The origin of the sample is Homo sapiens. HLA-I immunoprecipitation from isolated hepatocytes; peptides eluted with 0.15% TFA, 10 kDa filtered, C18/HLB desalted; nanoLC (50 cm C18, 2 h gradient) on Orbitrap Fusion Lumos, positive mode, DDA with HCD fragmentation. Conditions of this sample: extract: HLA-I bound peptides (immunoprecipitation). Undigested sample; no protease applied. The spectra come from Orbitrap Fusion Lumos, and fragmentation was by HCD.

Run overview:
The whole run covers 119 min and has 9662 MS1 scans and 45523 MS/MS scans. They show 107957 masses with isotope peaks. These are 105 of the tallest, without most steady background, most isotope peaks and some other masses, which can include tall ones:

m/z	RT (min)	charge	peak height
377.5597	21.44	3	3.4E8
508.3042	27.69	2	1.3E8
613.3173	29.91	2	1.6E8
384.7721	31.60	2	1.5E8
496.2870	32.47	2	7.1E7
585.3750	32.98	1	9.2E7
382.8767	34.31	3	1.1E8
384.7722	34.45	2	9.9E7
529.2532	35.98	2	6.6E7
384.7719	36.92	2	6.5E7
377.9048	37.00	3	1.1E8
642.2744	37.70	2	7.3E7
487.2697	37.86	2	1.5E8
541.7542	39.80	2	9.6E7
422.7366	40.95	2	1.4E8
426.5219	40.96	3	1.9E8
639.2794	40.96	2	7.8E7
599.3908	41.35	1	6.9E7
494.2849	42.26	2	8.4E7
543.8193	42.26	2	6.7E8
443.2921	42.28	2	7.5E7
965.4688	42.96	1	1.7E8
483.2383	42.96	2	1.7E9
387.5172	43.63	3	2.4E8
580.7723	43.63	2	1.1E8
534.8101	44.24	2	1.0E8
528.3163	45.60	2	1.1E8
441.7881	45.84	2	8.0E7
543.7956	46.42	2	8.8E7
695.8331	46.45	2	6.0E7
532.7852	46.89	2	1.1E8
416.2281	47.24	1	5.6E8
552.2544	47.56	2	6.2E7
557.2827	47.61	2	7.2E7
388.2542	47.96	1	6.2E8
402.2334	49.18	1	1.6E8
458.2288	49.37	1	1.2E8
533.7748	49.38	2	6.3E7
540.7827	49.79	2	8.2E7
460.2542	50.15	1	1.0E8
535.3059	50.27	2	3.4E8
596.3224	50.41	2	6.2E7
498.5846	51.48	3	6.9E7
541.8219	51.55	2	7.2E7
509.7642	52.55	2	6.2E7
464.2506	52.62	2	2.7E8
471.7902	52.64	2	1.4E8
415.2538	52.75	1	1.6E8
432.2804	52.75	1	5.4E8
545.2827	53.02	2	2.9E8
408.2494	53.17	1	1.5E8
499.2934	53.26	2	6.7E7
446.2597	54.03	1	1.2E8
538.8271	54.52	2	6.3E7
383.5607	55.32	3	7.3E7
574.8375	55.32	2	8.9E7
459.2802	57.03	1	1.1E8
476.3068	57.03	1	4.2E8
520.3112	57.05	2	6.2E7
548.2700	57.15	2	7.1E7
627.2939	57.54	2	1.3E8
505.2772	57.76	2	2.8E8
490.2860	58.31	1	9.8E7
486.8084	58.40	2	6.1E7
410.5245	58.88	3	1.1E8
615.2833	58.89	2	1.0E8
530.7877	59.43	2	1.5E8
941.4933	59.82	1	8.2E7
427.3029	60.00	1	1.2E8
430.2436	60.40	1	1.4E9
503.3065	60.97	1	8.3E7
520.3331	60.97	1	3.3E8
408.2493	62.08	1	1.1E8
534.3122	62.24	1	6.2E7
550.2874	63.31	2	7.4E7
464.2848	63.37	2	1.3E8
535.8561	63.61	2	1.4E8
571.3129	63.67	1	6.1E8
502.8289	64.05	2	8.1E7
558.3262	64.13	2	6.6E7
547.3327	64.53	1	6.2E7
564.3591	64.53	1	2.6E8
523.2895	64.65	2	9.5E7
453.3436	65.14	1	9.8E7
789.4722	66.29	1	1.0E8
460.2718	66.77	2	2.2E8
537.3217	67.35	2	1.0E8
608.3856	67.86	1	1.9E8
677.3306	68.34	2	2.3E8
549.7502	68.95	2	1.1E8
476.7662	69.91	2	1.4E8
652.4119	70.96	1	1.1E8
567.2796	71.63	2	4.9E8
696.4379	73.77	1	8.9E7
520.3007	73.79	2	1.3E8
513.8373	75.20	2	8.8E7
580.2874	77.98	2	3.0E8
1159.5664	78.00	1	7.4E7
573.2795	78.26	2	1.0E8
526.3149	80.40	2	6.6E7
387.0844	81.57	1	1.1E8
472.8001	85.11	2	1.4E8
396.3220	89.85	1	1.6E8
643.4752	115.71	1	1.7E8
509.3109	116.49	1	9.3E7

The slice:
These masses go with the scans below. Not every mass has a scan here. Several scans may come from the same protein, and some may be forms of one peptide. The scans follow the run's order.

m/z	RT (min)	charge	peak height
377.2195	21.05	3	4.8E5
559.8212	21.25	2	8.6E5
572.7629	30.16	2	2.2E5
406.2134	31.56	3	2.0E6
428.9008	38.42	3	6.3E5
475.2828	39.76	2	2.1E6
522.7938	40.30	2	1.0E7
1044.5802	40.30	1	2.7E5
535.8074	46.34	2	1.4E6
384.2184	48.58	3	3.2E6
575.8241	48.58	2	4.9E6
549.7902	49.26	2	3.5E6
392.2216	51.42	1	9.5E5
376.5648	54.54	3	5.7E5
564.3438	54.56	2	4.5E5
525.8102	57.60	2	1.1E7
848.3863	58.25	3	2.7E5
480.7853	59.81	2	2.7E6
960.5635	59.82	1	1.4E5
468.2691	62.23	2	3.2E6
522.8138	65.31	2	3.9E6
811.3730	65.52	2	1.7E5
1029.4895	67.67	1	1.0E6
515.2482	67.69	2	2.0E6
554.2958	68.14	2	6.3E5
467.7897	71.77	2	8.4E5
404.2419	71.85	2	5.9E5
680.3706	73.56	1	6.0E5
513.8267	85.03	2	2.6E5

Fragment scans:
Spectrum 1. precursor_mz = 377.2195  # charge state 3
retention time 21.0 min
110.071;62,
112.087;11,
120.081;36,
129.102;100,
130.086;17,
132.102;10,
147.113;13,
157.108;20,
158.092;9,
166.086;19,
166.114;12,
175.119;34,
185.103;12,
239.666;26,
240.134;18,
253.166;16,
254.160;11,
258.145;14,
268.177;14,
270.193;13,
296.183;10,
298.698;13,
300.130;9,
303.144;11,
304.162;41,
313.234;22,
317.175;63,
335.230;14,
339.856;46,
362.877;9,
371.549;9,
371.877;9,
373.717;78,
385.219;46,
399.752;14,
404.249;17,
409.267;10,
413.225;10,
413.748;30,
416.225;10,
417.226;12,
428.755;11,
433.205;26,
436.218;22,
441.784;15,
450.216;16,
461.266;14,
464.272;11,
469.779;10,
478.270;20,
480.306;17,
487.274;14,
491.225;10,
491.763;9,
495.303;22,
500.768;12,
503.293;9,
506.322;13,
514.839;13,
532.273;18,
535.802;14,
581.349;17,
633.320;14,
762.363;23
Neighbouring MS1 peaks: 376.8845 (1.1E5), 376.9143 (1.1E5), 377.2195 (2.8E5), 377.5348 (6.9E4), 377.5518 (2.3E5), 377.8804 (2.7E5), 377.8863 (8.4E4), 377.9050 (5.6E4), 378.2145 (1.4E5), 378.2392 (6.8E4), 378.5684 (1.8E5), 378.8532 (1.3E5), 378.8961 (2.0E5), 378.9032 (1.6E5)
ID: RRLATVEER
Certainty: secure
Source protein: SWI/SNF-related matrix-associated actin-dependent regulator of chromatin subfamily B member 1 (SMARCB1, Q12824)
Peak identities: 175.119 -> y1 +R; 304.162 -> y2 +E; 433.205 -> y3 +E; 532.273 -> y4 +V; 633.320 -> y5 +T; 487.274 -> y8++ +RLA; 157.108 -> b2++ +RR; 413.748 -> b7++; 478.270 -> b8++ +E; 158.092 -> y1-NH3; 296.183 -> b2-NH3; 409.267 -> b3-NH3; 480.306 -> b4-NH3; 581.349 -> b5-NH3; 112.087 -> immonium R-NH3

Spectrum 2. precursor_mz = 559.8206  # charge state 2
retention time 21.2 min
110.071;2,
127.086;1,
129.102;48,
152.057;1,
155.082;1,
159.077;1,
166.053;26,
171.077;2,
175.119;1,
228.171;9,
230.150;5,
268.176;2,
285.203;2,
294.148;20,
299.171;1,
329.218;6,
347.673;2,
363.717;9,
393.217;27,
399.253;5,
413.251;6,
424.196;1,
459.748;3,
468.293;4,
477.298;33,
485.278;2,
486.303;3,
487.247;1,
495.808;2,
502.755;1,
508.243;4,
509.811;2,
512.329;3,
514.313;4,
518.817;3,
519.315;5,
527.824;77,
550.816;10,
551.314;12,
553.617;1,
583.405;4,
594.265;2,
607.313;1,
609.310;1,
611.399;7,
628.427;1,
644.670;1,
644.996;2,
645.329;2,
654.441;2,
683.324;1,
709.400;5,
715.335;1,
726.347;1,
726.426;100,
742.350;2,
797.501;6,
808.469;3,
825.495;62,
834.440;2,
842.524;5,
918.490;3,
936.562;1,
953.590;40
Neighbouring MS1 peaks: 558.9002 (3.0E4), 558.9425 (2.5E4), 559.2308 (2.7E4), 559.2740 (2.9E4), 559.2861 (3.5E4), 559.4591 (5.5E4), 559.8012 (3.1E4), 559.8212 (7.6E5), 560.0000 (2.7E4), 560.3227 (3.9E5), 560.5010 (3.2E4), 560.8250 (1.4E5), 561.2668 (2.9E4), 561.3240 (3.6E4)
ID: KRVQVDVKM(+15.99)
Certainty: secure
Source protein: Transcription intermediary factor 1-beta (TRIM28, Q13263)
Peak identities: 166.053 -> y1 +M(+15.99); 294.148 -> y2 +K; 393.217 -> y3 +V; 508.243 -> y4 +D; 607.313 -> y5 +V; 834.440 -> y7 +VQ; 285.203 -> b2 +KR; 512.329 -> b4 +VQ; 611.399 -> b5 +V; 726.426 -> b6 +D; 363.717 -> b6++; 825.495 -> b7 +V; 413.251 -> b7++; 953.590 -> b8 +K; 477.298 -> b8++; 230.150 -> y2-CH4SO; 329.218 -> y3-CH4SO; 268.176 -> b2-NH3; 709.400 -> b6-NH3; 808.469 -> b7-NH3; 936.562 -> b8-NH3; 468.293 -> b8-H2O++; 583.405 -> a5; 797.501 -> a7; 527.824 -> parent-CH4SO++; 550.816 -> parent-H2O++; 228.171 -> internal VK; 551.314 -> parent-H2O++ isotope

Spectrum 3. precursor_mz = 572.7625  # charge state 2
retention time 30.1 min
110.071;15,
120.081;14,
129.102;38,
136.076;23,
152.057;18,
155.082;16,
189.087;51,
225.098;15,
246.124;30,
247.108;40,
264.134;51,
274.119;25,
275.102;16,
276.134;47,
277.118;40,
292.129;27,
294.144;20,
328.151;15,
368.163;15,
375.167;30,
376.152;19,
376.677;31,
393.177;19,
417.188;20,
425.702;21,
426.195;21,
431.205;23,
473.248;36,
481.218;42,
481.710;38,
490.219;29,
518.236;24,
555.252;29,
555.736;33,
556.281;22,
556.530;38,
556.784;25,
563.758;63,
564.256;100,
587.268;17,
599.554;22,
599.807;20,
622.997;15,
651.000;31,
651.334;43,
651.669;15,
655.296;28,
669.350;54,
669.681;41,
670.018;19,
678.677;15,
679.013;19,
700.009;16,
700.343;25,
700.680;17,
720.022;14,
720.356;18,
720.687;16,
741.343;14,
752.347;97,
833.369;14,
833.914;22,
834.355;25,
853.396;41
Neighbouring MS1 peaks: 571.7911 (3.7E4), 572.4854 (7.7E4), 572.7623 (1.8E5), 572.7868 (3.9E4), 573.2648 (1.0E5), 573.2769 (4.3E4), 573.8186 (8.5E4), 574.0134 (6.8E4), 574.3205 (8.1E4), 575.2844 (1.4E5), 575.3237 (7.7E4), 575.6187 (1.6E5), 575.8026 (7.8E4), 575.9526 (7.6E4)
ID: QYTPHSHQF
Certainty: secure
Source protein: Regulatory-associated protein of mTOR (RPTOR, Q8N122)
Peak identities: 294.144 -> y2 +QF; 431.205 -> y3 +H; 518.236 -> y4 +S; 655.296 -> y5 +H; 328.151 -> y5++; 752.347 -> y6 +P; 376.677 -> y6++; 853.396 -> y7 +T; 292.129 -> b2 +QY; 393.177 -> b3 +T; 426.195 -> b7++; 490.219 -> b8++ +Q; 276.134 -> y2-H2O; 277.118 -> y2-NH3; 368.163 -> y6-NH3++; 274.119 -> b2-H2O; 275.102 -> b2-NH3; 375.167 -> b3-H2O; 376.152 -> b3-NH3; 833.369 -> b7-H2O; 834.355 -> b7-NH3; 417.188 -> b7-H2O++; 481.218 -> b8-H2O++; 481.710 -> b8-NH3++; 264.134 -> a2; 563.758 -> parent-H2O++; 225.098 -> internal HS; 587.268 -> internal PHSHQ; 110.071 -> immonium H; 120.081 -> immonium F; 136.076 -> immonium Y

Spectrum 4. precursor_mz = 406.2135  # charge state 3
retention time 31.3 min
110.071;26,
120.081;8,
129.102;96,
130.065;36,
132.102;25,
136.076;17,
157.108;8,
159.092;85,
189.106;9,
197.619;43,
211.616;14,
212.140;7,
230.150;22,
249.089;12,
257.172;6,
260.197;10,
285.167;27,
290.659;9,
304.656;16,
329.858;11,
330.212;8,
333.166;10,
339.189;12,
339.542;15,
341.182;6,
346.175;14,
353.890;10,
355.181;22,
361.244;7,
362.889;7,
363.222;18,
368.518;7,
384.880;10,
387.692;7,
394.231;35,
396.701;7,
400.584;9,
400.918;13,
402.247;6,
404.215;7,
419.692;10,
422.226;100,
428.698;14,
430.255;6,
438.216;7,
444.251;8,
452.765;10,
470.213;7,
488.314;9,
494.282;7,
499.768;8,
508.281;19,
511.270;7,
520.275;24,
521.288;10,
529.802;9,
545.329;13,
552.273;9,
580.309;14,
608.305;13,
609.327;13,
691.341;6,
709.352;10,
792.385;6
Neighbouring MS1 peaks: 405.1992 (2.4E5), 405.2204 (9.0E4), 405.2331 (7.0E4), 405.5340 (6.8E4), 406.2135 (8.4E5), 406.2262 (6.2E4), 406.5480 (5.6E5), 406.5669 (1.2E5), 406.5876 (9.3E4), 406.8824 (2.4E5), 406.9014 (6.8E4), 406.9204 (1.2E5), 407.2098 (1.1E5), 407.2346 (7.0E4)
ID: RQHWTM(+15.99)TKI
Certainty: secure
Source protein: Transcription intermediary factor 1-beta (TRIM28, Q13263)
Peak identities: 132.102 -> y1 +I; 260.197 -> y2 +K; 361.244 -> y3 +T; 508.281 -> y4 +M(+15.99); 609.327 -> y5 +T; 285.167 -> b2 +RQ; 422.226 -> b3 +H; 211.616 -> b3++; 608.305 -> b4 +W; 304.656 -> b4++; 709.352 -> b5 +T; 355.181 -> b5++; 428.698 -> b6++ +M(+15.99); 545.329 -> y5-CH4SO; 404.215 -> b3-H2O; 691.341 -> b5-H2O; 346.175 -> b5-H2O++; 792.385 -> b6-CH4SO; 419.692 -> b6-H2O++; 470.213 -> b7-H2O++; 257.172 -> a2; 394.231 -> a3; 580.309 -> a4; 384.880 -> parent-CH4SO+++; 212.140 -> internal TK-H2O; 230.150 -> internal TK; 249.089 -> internal TM(+15.99); 110.071 -> immonium H; 159.092 -> immonium W

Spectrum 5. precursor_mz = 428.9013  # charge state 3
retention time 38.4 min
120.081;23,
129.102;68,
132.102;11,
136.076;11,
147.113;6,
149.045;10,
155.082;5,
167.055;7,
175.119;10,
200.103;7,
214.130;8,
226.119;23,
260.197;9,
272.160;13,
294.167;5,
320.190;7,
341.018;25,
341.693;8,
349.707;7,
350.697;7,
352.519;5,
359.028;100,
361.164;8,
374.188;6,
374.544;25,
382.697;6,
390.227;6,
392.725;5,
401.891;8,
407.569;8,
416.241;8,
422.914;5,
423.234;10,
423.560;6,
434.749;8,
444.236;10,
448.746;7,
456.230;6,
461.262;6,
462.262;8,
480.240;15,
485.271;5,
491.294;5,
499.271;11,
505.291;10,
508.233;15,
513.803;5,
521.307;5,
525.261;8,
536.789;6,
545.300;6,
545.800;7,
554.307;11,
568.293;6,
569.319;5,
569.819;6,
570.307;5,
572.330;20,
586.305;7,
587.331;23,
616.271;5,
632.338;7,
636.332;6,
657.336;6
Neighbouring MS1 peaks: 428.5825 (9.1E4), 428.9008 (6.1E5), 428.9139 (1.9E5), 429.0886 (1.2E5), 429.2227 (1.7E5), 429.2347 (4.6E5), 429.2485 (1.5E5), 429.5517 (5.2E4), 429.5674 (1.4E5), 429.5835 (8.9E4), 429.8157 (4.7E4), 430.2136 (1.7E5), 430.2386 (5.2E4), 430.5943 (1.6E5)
ID: GRM(+15.99)FKQFNKL
Certainty: secure
Source protein: Transcription intermediary factor 1-beta (TRIM28, Q13263)
Peak identities: 132.102 -> y1 +L; 260.197 -> y2 +K; 521.307 -> y4 +FN; 214.130 -> b2 +GR; 361.164 -> b3 +M(+15.99); 508.233 -> b4 +F; 636.332 -> b5 +K; 382.697 -> b6++ +Q; 456.230 -> b7++ +F; 632.338 -> y5-NH3; 444.236 -> b4-CH4SO; 572.330 -> b5-CH4SO; 568.293 -> b9-H2O++; 480.240 -> a4; 407.569 -> parent-CH4SO+++; 120.081 -> immonium F

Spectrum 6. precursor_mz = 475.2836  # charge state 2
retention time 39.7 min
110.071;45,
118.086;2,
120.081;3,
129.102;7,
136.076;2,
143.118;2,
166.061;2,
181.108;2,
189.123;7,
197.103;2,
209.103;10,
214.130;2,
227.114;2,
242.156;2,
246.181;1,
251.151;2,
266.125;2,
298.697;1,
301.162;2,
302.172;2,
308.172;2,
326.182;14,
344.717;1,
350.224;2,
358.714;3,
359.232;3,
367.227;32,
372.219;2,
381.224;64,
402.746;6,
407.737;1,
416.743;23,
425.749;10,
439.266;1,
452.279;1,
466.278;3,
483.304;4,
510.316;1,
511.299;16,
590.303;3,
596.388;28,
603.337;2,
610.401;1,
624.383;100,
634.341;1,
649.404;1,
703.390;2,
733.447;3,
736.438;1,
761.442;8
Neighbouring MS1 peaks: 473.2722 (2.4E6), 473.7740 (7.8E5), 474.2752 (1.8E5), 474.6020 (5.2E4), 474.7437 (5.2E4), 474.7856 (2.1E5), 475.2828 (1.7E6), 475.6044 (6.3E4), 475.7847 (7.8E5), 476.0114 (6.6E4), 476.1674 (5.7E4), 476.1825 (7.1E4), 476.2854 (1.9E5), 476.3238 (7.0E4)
ID: GRSPLIHAV
Certainty: secure
Source protein: B-cell lymphoma 3 protein (BCL3, P20749)
Peak identities: 118.086 -> y1 +V; 189.123 -> y2 +A; 326.182 -> y3 +H; 439.266 -> y4 +I; 649.404 -> y6 +PL; 736.438 -> y7 +S; 214.130 -> b2 +GR; 301.162 -> b3 +S; 511.299 -> b5 +PL; 624.383 -> b6 +I; 761.442 -> b7 +H; 381.224 -> b7++; 416.743 -> b8++ +A; 308.172 -> y3-H2O; 197.103 -> b2-NH3; 372.219 -> b7-H2O++; 407.737 -> b8-H2O++; 483.304 -> a5; 596.388 -> a6; 733.447 -> a7; 466.278 -> parent-H2O++; 181.108 -> internal HA-CO; 209.103 -> internal HA; 251.151 -> internal IH; 110.071 -> immonium H

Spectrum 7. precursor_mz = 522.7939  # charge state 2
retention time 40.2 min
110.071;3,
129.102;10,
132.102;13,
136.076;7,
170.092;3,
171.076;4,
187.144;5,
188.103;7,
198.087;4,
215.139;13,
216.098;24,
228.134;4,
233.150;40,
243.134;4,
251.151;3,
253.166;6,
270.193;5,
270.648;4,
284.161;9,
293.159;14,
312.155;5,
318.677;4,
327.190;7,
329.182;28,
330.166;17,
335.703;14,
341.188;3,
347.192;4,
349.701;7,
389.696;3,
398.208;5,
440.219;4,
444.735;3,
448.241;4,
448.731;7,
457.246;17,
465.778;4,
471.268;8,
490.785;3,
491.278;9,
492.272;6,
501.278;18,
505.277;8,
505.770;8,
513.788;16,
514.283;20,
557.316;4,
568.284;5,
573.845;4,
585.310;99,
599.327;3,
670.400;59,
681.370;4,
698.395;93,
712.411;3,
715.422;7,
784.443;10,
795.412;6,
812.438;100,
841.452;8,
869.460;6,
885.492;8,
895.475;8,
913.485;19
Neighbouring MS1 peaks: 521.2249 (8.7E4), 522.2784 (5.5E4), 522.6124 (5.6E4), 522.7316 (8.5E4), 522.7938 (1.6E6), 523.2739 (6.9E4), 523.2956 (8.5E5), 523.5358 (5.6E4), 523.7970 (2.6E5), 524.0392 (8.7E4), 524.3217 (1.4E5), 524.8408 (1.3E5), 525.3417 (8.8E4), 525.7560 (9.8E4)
ID: IRSNNINTL
Certainty: secure
Source protein: BBSome complex member BBS2 (BBS2, Q9BXC9)
Peak identities: 132.102 -> y1 +L; 233.150 -> y2 +T; 347.192 -> y3 +N; 270.193 -> b2 +IR; 471.268 -> b4 +SN; 585.310 -> b5 +N; 293.159 -> b5++; 698.395 -> b6 +I; 349.701 -> b6++; 812.438 -> b7 +N; 913.485 -> b8 +T; 457.246 -> b8++; 215.139 -> y2-H2O; 329.182 -> y3-H2O; 330.166 -> y3-NH3; 253.166 -> b2-NH3; 568.284 -> b5-NH3; 681.370 -> b6-NH3; 341.188 -> b6-NH3++; 795.412 -> b7-NH3; 398.208 -> b7-NH3++; 895.475 -> b8-H2O; 448.241 -> b8-H2O++; 448.731 -> b8-NH3++; 557.316 -> a5; 670.400 -> a6; 784.443 -> a7; 885.492 -> a8; 513.788 -> parent-H2O++; 514.283 -> parent-NH3++; 188.103 -> internal NT-CO; 198.087 -> internal NT-H2O; 216.098 -> internal NT; 228.134 -> internal NI

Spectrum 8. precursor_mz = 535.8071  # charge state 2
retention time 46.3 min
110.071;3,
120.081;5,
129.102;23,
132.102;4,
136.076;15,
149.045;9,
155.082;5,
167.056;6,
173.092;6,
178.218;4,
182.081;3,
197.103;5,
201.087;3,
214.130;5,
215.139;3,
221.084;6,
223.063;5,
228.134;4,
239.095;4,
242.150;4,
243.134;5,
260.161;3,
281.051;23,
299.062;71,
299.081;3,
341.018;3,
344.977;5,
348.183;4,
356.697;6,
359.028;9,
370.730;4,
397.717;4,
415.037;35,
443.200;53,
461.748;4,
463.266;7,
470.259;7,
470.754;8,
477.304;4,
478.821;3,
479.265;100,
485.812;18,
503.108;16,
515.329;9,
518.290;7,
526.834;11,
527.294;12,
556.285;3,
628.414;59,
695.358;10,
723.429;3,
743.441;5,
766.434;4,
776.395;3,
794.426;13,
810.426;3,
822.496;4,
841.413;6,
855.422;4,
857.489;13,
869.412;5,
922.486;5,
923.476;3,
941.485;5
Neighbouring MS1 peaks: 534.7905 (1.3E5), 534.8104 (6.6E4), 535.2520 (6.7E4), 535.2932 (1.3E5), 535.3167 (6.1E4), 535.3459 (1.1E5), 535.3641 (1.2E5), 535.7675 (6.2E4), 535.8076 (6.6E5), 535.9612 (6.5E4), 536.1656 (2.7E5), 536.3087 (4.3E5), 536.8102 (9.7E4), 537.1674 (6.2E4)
ID: GRNDIRVQL
Certainty: secure
Source protein: Protein adenylyltransferase SelO, mitochondrial (SELENOO, Q9BVL4)
Peak identities: 132.102 -> y1 +L; 260.161 -> y2 +Q; 515.329 -> y4 +RV; 628.414 -> y5 +I; 743.441 -> y6 +D; 857.489 -> y7 +N; 214.130 -> b2 +GR; 443.200 -> b4 +ND; 556.285 -> b5 +I; 356.697 -> b6++ +R; 470.259 -> b8++ +VQ; 242.150 -> y2-H2O; 243.134 -> y2-NH3; 197.103 -> b2-NH3; 695.358 -> b6-NH3; 348.183 -> b6-NH3++; 794.426 -> b7-NH3; 397.717 -> b7-NH3++; 922.486 -> b8-NH3; 461.748 -> b8-NH3++; 527.294 -> parent-NH3++

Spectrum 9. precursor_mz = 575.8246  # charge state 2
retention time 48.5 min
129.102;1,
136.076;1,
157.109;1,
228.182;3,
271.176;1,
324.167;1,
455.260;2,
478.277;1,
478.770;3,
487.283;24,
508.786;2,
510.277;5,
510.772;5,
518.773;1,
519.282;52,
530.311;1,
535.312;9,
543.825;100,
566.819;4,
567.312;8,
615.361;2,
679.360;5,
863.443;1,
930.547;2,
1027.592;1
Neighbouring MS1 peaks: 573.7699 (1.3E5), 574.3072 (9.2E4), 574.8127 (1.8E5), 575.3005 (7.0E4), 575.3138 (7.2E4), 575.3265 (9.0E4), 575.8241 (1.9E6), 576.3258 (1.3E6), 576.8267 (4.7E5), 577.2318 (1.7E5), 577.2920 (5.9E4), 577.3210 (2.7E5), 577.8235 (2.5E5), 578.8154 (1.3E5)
ID: RVM(+15.99)LYPSRI
Certainty: probable
Source protein: Large ribosomal subunit protein eL33 (RPL35A, P18077)
Peak identities: 679.360 -> b5; 863.443 -> b7 +PS; 510.277 -> b8++ +R; 271.176 -> y2-NH3; 455.260 -> y4-NH3; 930.547 -> y8-CH4SO; 615.361 -> b5-CH4SO; 228.182 -> a2; 543.825 -> parent-CH4SO++; 566.819 -> parent-H2O++; 567.312 -> parent-NH3++; 136.076 -> immonium Y

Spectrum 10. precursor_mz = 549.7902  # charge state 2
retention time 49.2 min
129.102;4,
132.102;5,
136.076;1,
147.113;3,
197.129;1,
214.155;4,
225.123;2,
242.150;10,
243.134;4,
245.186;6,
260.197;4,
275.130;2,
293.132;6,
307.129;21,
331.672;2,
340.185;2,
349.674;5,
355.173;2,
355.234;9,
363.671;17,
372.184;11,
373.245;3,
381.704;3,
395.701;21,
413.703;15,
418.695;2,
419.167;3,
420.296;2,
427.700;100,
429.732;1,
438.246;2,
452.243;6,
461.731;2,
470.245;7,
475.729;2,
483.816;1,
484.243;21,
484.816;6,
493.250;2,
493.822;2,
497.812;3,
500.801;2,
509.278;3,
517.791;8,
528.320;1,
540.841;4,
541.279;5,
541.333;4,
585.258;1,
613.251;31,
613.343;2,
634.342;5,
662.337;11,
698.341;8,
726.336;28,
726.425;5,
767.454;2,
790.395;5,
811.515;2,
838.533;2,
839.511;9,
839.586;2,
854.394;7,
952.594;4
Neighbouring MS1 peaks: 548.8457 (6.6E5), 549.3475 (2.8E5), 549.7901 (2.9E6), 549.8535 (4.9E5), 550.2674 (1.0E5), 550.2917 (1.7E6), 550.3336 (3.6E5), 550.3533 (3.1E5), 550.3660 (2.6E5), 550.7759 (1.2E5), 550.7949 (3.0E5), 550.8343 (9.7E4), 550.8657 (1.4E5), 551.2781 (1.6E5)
ID: RM(+15.99)DGHIQLI
Certainty: secure
Source protein: BBSome complex member BBS2 (BBS2, Q9BXC9)
Peak identities: 132.102 -> y1 +I; 245.186 -> y2 +L; 373.245 -> y3 +Q; 419.167 -> b3 +RM(+15.99)D; 613.251 -> b5 +GH; 307.129 -> b5++; 726.336 -> b6 +I; 363.671 -> b6++; 854.394 -> b7 +Q; 427.700 -> b7++; 484.243 -> b8++ +L; 355.234 -> y3-H2O; 355.173 -> b3-CH4SO; 662.337 -> b6-CH4SO; 790.395 -> b7-CH4SO; 418.695 -> b7-H2O++; 475.729 -> b8-NH3++; 585.258 -> a5; 698.341 -> a6; 517.791 -> parent-CH4SO++; 541.279 -> parent-NH3++; 214.155 -> internal IQ-CO; 242.150 -> internal IQ

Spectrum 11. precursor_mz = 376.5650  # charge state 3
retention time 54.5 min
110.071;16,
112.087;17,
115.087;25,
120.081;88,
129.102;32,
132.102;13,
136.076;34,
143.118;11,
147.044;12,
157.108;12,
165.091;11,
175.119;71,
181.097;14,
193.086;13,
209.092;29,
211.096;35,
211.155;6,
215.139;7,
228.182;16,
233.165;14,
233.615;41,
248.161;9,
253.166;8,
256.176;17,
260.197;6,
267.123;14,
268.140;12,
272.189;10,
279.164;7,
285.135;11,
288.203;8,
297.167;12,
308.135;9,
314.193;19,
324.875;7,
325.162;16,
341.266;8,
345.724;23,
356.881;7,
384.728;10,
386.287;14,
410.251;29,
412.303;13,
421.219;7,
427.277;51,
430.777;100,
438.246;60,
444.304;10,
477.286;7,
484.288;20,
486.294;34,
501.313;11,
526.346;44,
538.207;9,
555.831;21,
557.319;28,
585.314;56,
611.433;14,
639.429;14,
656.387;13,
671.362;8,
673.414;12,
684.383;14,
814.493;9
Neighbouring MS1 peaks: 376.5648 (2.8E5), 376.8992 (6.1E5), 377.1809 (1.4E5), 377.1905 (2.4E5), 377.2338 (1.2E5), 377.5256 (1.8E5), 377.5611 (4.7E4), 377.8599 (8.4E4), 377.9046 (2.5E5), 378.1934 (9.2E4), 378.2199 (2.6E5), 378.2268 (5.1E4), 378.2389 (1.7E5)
ID: (-17.03)-QRGLFVIRR
Certainty: secure
Source protein: Sin3 histone deacetylase corepressor complex component SDS3 (SUDS3, Q9H7L9)
Peak identities: 175.119 -> y1 +R; 444.304 -> y3 +IR; 272.189 -> y4++ +V; 345.724 -> y5++ +F; 430.777 -> y7++ +GL; 268.140 -> b2 +(-17.03)-QR; 325.162 -> b3 +G; 438.246 -> b4 +L; 585.314 -> b5 +F; 684.383 -> b6 +V; 477.286 -> b8++ +IR; 157.108 -> y1-H2O; 314.193 -> y2-NH3; 427.277 -> y3-NH3; 526.346 -> y4-NH3; 673.414 -> y5-NH3; 308.135 -> b3-NH3; 421.219 -> b4-NH3; 297.167 -> a3; 410.251 -> a4; 557.319 -> a5; 656.387 -> a6; 112.087 -> immonium R-NH3; 120.081 -> immonium F

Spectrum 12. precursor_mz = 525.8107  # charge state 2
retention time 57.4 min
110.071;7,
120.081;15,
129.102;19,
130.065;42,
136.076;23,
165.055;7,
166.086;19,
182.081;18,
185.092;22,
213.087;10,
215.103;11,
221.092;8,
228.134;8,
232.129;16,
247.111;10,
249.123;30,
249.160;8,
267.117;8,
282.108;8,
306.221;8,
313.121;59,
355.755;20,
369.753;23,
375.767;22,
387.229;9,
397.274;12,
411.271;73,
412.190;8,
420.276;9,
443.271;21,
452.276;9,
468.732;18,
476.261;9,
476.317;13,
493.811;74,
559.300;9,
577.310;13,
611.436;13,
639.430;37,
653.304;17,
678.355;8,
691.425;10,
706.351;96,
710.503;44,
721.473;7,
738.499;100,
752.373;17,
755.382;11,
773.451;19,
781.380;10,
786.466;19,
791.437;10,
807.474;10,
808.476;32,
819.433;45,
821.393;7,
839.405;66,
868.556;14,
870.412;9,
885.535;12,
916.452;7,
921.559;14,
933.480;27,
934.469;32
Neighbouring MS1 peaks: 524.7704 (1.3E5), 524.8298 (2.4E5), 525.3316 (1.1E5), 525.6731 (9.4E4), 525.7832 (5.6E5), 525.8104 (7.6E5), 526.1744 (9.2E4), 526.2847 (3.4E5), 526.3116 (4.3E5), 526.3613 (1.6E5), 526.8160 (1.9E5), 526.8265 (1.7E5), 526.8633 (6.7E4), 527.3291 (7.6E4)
ID: KRLGALVM(+15.99)F
Certainty: probable
Source protein: Short-chain dehydrogenase/reductase 3 (DHRS3, O75911)
Peak identities: 166.086 -> y1 +F; 313.121 -> y2 +M(+15.99); 412.190 -> y3 +V; 639.430 -> b6; 738.499 -> b7 +V; 369.753 -> b7++; 885.535 -> b8 +M(+15.99); 443.271 -> b8++; 249.123 -> y2-CH4SO; 721.473 -> b7-NH3; 611.436 -> a6; 710.503 -> a7; 493.811 -> parent-CH4SO++; 120.081 -> immonium F

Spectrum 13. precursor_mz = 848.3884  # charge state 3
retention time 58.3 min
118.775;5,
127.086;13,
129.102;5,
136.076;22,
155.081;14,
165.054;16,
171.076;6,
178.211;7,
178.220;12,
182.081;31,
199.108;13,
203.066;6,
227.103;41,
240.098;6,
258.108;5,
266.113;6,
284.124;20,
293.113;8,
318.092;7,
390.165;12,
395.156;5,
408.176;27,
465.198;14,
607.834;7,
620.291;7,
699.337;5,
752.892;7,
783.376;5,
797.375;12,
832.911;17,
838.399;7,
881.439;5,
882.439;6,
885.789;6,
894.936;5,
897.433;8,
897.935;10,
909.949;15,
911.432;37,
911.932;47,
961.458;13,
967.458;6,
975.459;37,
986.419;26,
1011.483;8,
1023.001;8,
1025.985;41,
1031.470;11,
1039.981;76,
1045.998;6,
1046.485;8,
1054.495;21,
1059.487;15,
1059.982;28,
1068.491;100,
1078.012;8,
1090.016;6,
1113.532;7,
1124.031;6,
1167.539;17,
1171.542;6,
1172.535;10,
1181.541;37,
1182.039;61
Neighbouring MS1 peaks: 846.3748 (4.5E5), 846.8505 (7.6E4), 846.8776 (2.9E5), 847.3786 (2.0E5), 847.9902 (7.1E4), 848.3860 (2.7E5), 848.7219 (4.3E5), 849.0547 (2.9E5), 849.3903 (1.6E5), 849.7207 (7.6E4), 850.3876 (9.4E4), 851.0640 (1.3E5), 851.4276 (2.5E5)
ID: DSDAASPRGEPRAPWVEQEGPEY
Certainty: secure
Source protein: HLA class I histocompatibility antigen, C alpha chain (HLA-C, P10321)
Peak identities: 182.081 -> y1 +Y; 408.176 -> y3 +PE; 465.198 -> y4 +G; 1078.012 -> y19++; 1113.532 -> y20++ +A; 203.066 -> b2 +DS; 318.092 -> b3 +D; 986.419 -> b10; 620.291 -> b12++ +PR; 797.375 -> b15++ +APW; 911.432 -> b17++ +VE; 975.459 -> b18++ +Q; 1039.981 -> b19++ +E; 1068.491 -> b20++ +G; 1181.541 -> b22++ +PE; 293.113 -> y2-H2O; 390.165 -> y3-H2O; 838.399 -> b16-NH3++; 1031.470 -> b19-NH3++; 1059.487 -> b20-H2O++; 1059.982 -> b20-NH3++; 1172.535 -> b22-H2O++; 127.086 -> internal GP-CO; 155.081 -> internal GP; 199.108 -> internal EP-CO; 227.103 -> internal EP; 240.098 -> internal EQ-H2O; 258.108 -> internal EQ; 266.113 -> internal GEP-H2O; 284.124 -> internal GEP; 136.076 -> immonium Y; 911.932 -> b17++ isotope; 1182.039 -> b22++ isotope

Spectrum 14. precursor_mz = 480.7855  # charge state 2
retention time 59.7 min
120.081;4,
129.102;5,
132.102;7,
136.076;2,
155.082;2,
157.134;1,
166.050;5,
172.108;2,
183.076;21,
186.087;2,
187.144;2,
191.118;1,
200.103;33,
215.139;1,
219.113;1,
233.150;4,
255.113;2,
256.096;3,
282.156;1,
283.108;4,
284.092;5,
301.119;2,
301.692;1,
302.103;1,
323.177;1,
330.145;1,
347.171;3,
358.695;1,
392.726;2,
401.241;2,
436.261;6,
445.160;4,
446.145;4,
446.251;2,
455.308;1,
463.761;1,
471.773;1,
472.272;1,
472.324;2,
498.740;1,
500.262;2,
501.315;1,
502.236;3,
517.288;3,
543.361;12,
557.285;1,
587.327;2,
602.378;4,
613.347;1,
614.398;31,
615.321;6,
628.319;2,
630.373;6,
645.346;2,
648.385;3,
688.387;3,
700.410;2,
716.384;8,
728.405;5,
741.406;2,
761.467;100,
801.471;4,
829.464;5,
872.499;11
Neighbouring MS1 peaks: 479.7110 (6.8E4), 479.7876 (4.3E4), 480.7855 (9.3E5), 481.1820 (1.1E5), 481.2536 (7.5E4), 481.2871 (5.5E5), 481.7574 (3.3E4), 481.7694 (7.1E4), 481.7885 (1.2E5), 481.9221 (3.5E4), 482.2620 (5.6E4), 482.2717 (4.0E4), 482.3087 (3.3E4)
ID: AQFAARAII
Certainty: secure
Source protein: Eukaryotic translation initiation factor 4 gamma 2 (EIF4G2, P78344)
Peak identities: 132.102 -> y1 +I; 472.324 -> y4 +RAI; 543.361 -> y5 +A; 614.398 -> y6 +A; 761.467 -> y7 +F; 200.103 -> b2 +AQ; 347.171 -> b3 +F; 645.346 -> b6 +AAR; 323.177 -> b6++; 716.384 -> b7 +A; 358.695 -> b7++; 829.464 -> b8 +I; 872.499 -> y8-NH3; 183.076 -> b2-NH3; 330.145 -> b3-NH3; 628.319 -> b6-NH3; 172.108 -> a2; 688.387 -> a7; 801.471 -> a8; 472.272 -> parent-NH3++; 191.118 -> internal FA-CO; 219.113 -> internal FA; 446.251 -> internal FAAR; 120.081 -> immonium F

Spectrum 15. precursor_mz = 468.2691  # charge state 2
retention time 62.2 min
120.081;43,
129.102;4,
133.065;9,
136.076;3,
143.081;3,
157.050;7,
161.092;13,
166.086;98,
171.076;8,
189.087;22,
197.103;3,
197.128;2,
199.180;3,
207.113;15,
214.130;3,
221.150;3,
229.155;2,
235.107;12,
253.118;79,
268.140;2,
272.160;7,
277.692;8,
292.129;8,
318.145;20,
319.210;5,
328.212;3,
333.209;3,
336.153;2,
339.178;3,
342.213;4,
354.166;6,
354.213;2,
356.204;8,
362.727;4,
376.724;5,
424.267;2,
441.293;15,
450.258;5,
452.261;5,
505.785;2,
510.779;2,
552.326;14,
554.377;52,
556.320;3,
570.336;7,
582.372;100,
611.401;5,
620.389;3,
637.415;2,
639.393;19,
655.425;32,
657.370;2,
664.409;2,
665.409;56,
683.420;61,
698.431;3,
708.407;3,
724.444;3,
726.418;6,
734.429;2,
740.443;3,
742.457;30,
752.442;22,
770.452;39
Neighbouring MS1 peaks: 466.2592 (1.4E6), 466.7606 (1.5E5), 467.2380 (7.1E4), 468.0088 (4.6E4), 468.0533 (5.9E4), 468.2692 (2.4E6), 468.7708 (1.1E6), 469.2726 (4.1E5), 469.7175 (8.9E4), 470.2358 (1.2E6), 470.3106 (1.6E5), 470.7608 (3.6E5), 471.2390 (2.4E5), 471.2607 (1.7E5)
ID: GRAALITSF
Certainty: secure
Source protein: Polyamine-transporting ATPase 13A3 (ATP13A3, Q9H7F0)
Peak identities: 166.086 -> y1 +F; 253.118 -> y2 +S; 354.166 -> y3 +T; 214.130 -> b2 +GR; 356.204 -> b4 +AA; 582.372 -> b6 +LI; 683.420 -> b7 +T; 342.213 -> b7++; 770.452 -> b8 +S; 235.107 -> y2-H2O; 336.153 -> y3-H2O; 197.103 -> b2-NH3; 268.140 -> b3-NH3; 339.178 -> b4-NH3; 452.261 -> b5-NH3; 665.409 -> b7-H2O; 333.209 -> b7-H2O++; 752.442 -> b8-H2O; 376.724 -> b8-H2O++; 554.377 -> a6; 655.425 -> a7; 742.457 -> a8; 143.081 -> internal AA; 161.092 -> internal TS-CO; 171.076 -> internal TS-H2O; 189.087 -> internal TS; 120.081 -> immonium F

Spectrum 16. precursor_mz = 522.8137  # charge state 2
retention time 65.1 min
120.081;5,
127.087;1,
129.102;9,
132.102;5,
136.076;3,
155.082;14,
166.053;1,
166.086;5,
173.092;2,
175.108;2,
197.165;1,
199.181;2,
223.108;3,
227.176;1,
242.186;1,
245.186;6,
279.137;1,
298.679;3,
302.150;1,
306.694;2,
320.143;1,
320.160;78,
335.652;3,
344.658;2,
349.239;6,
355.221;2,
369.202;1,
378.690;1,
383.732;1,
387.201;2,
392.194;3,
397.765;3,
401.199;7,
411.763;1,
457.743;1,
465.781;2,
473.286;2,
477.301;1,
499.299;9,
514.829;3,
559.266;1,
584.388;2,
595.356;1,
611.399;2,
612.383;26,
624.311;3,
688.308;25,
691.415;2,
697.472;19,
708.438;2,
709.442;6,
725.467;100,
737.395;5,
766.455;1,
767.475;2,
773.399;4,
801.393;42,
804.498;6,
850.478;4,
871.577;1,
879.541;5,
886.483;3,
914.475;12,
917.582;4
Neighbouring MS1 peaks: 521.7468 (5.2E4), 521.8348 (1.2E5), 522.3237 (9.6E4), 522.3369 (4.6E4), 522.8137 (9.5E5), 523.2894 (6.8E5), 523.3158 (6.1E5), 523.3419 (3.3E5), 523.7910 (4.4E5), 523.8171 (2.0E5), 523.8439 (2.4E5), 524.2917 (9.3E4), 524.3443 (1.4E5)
ID: KRVDIIPGF
Certainty: secure
Source protein: Aminopeptidase B (RNPEP, Q9H4A4)
Peak identities: 166.086 -> y1 +F; 223.108 -> y2 +G; 320.160 -> y3 +P; 499.299 -> b4; 612.383 -> b5 +I; 306.694 -> b5++; 725.467 -> b6 +I; 411.763 -> b7++ +P; 879.541 -> b8 +G; 302.150 -> y3-H2O; 595.356 -> b5-NH3; 708.438 -> b6-NH3; 584.388 -> a5; 697.472 -> a6; 127.087 -> internal PG-CO; 155.082 -> internal PG; 199.181 -> internal II-CO; 227.176 -> internal II; 120.081 -> immonium F
Another precursor seems to contribute: RM(+15.99)GPTELLI [z=2] - 132.102 -> y1; 245.186 -> y2; 559.266 -> b5; 688.308 -> b6; 801.393 -> b7; 914.475 -> b8

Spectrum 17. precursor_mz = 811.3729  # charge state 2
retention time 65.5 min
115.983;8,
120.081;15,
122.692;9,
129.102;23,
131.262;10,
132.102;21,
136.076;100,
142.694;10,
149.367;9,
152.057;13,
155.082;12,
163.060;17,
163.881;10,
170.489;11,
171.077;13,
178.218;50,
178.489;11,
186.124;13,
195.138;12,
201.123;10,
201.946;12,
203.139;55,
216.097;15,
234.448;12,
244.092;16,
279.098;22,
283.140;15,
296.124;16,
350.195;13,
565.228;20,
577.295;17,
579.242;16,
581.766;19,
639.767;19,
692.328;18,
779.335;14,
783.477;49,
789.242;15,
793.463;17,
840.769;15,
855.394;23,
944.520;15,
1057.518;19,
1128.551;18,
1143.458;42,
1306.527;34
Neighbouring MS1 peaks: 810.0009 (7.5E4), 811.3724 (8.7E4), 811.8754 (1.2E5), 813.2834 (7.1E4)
ID: YDQSAYDGKDYIAL
Certainty: secure
Source protein: HLA class I histocompatibility antigen, C alpha chain (HLA-C, P10321)
Peak identities: 132.102 -> y1 +L; 203.139 -> y2 +A; 1057.518 -> y9; 1128.551 -> y10 +A; 279.098 -> b2 +YD; 565.228 -> b5 +QSA; 1143.458 -> b10; 1306.527 -> b11 +Y; 136.076 -> immonium Y

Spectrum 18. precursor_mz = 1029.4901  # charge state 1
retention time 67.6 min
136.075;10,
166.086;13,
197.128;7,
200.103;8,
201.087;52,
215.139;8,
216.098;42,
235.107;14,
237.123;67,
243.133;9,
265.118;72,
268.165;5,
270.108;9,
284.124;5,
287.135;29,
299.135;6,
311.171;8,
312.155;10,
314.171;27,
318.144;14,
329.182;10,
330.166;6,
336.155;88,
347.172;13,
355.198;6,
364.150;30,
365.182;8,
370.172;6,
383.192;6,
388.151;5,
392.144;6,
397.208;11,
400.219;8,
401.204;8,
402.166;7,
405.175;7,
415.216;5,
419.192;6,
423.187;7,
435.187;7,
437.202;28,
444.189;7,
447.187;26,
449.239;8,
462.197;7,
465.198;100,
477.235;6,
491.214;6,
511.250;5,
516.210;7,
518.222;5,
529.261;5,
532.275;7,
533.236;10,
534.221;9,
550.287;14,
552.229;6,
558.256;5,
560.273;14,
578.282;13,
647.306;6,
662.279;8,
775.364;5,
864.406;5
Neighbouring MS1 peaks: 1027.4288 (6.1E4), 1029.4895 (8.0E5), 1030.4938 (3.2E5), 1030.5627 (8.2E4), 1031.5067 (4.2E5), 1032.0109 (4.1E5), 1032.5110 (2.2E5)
ID: TYAEISQAF
Certainty: secure
Source protein: Solute carrier family 2, facilitated glucose transporter member 9 (SLC2A9, Q9NRM0)
Peak identities: 166.086 -> y1 +F; 237.123 -> y2 +A; 365.182 -> y3 +Q; 265.118 -> b2 +TY; 336.155 -> b3 +A; 465.198 -> b4 +E; 578.282 -> b5 +I; 864.406 -> b8 +SQA; 347.172 -> y3-H2O; 435.187 -> y4-NH3; 447.187 -> b4-H2O; 560.273 -> b5-H2O; 647.306 -> b6-H2O; 775.364 -> b7-H2O; 437.202 -> a4; 550.287 -> a5; 200.103 -> internal QA; 201.087 -> internal AE; 215.139 -> internal EI-CO; 216.098 -> internal SQ; 235.107 -> internal YA; 243.133 -> internal EI; 287.135 -> internal SQA; 311.171 -> internal ISQ-H2O; 312.155 -> internal EIS-H2O; 314.171 -> internal AEI; 329.182 -> internal ISQ; 330.166 -> internal EIS; 364.150 -> internal YAE; 400.219 -> internal ISQA; 401.204 -> internal AEIS; 477.235 -> internal YAEI; 136.075 -> immonium Y

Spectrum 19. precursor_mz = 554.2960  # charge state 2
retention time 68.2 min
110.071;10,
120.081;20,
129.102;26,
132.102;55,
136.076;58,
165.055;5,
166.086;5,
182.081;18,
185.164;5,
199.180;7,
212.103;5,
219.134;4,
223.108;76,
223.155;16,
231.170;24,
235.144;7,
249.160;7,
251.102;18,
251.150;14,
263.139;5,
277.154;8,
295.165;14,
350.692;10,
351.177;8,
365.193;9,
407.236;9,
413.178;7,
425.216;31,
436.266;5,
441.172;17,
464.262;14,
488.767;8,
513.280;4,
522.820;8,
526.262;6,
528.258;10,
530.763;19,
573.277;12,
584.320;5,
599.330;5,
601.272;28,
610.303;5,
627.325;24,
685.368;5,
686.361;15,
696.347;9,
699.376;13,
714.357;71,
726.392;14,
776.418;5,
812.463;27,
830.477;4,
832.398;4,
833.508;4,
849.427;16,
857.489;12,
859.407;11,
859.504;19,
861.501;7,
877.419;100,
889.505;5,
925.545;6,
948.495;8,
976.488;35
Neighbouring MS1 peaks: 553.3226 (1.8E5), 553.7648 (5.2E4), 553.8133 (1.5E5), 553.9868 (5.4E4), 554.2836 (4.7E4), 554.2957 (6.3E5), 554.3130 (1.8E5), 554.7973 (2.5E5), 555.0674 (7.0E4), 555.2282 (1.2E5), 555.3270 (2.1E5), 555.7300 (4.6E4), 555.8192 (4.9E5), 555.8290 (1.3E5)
ID: SYVNHLYVI
Certainty: secure
Source protein: Rap guanine nucleotide exchange factor 5 (RAPGEF5, Q92565)
Peak identities: 132.102 -> y1 +I; 231.170 -> y2 +V; 857.489 -> y7; 251.102 -> b2 +SY; 601.272 -> b5 +VNH; 714.357 -> b6 +L; 877.419 -> b7 +Y; 976.488 -> b8 +V; 696.347 -> b6-H2O; 859.407 -> b7-H2O; 223.108 -> a2; 573.277 -> a5; 686.361 -> a6; 849.427 -> a7; 948.495 -> a8; 223.155 -> internal HL-CO; 235.144 -> internal YV-CO; 249.160 -> internal LY-CO; 251.150 -> internal HL; 263.139 -> internal YV; 277.154 -> internal LY; 351.177 -> internal VNH; 365.193 -> internal NHL; 464.262 -> internal VNHL; 513.280 -> internal HLYV; 528.258 -> internal NHLY; 110.071 -> immonium H; 136.076 -> immonium Y

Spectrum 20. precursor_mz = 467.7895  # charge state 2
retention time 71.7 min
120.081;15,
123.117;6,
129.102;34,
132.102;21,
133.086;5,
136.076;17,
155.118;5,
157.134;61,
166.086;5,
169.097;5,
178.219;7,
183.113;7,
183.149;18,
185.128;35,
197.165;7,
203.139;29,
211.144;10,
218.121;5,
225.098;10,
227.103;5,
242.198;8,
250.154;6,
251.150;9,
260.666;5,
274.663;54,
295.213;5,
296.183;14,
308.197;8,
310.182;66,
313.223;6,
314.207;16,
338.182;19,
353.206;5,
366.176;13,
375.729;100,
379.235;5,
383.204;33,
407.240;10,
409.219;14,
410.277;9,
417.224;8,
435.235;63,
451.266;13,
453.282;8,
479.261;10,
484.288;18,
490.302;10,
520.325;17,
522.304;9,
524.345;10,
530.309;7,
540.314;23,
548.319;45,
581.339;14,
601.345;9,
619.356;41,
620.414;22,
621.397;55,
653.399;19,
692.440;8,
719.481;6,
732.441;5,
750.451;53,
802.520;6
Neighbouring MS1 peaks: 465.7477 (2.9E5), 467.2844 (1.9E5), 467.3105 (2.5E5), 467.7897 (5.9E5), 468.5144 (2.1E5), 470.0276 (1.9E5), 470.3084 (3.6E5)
ID: LAPLSHLAL
Certainty: secure
Source protein: Histidine ammonia-lyase (HAL, P42357)
Peak identities: 132.102 -> y1 +L; 203.139 -> y2 +A; 453.282 -> y4 +HL; 540.314 -> y5 +S; 653.399 -> y6 +L; 750.451 -> y7 +P; 375.729 -> y7++; 185.128 -> b2 +LA; 619.356 -> b6; 310.182 -> b6++; 732.441 -> b7 +L; 522.304 -> y5-H2O; 601.345 -> b6-H2O; 157.134 -> a2; 169.097 -> internal AP; 183.149 -> internal PL-CO; 211.144 -> internal PL; 225.098 -> internal SH; 251.150 -> internal HL; 338.182 -> internal LSH; 409.219 -> internal SHLA; 435.235 -> internal PLSH; 451.266 -> internal LSHL; 548.319 -> internal PLSHL

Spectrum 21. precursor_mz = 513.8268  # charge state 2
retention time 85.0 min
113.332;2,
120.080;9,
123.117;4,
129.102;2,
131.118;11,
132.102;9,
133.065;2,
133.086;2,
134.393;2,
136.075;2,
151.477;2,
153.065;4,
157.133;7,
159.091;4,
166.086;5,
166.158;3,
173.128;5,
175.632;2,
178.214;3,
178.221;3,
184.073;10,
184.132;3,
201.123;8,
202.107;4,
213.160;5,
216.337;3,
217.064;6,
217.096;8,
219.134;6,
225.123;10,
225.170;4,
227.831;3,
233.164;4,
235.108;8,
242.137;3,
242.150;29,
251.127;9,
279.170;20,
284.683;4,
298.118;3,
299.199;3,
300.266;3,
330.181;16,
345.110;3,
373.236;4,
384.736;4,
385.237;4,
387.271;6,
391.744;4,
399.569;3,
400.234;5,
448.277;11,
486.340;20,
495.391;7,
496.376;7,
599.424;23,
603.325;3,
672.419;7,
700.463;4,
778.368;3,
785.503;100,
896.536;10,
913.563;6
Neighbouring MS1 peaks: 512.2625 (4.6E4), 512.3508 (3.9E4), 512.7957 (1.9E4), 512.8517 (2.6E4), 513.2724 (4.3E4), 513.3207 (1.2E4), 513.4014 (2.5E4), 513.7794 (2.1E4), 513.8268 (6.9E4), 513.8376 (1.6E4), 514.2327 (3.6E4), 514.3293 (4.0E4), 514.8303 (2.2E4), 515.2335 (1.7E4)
ID: IQWIVVRI
Certainty: secure
Source protein: Solute carrier organic anion transporter family member 4A1 (SLCO4A1, Q96BD0)
Peak identities: 132.102 -> y1 +I; 387.271 -> y3 +VR; 486.340 -> y4 +V; 599.424 -> y5 +I; 785.503 -> y6 +W; 913.563 -> y7 +Q; 242.150 -> b2 +IQ; 448.277 -> b7++; 896.536 -> y7-NH3; 225.123 -> b2-NH3; 400.234 -> a3; 213.160 -> internal IV; 159.091 -> immonium W

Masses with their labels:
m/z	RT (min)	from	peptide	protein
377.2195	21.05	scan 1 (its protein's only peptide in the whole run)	RRLATVEER	SMARCB1 (rests on one peptide)
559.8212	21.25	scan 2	KRVQVDVKM(+15.99)	TRIM28
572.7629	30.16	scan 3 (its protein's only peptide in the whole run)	QYTPHSHQF	RPTOR (rests on one peptide)
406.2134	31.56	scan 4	RQHWTM(+15.99)TKI	TRIM28
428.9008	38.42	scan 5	GRM(+15.99)FKQFNKL	TRIM28
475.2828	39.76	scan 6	GRSPLIHAV	BCL3
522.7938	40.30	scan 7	IRSNNINTL	BBS2
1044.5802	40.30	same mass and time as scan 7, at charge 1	IRSNNINTL	BBS2
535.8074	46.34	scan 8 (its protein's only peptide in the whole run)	GRNDIRVQL	SELENOO (rests on one peptide)
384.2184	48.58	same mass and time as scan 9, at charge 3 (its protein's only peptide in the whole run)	RVM(+15.99)LYPSRI	RPL35A (rests on one peptide)
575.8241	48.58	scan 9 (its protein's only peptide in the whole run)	RVM(+15.99)LYPSRI	RPL35A (rests on one peptide)
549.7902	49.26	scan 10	RM(+15.99)DGHIQLI	BBS2
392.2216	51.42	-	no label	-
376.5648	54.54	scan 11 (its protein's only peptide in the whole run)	(-17.03)-QRGLFVIRR	SUDS3 (rests on one peptide)
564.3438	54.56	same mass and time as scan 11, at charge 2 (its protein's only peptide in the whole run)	(-17.03)-QRGLFVIRR	SUDS3 (rests on one peptide)
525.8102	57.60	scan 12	KRLGALVM(+15.99)F	DHRS3
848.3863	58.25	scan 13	DSDAASPRGEPRAPWVEQEGPEY	HLA-C
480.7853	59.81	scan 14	AQFAARAII	EIF4G2
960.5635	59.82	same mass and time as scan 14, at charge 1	AQFAARAII	EIF4G2
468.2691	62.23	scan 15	GRAALITSF	ATP13A3
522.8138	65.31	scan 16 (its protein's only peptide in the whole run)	KRVDIIPGF	RNPEP (rests on one peptide)
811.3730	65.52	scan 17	YDQSAYDGKDYIAL	HLA-C
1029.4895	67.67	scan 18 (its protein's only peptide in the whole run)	TYAEISQAF	SLC2A9 (rests on one peptide)
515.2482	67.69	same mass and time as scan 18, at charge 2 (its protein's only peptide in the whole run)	TYAEISQAF	SLC2A9 (rests on one peptide)
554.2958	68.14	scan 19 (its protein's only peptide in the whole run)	SYVNHLYVI	RAPGEF5 (rests on one peptide)
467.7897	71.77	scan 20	LAPLSHLAL	HAL
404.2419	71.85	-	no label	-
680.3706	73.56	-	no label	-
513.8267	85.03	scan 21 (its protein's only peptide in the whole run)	IQWIVVRI	SLCO4A1 (rests on one peptide)

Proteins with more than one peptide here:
- Scans 2, 4 and 5: 3 peptides of Transcription intermediary factor 1-beta (TRIM28, Q13263). These scans cover residues 289-297, 330-338 and 766-775 of its 835 residues.
- Scans 7 and 10: 2 peptides of BBSome complex member BBS2 (BBS2, Q9BXC9). These scans cover residues 298-306 and 702-710 of its 721 residues.
- Scans 13 and 17: 2 peptides of HLA class I histocompatibility antigen, C alpha chain (HLA-C, P10321). These scans cover residues 61-83 and 137-150 of its 366 residues.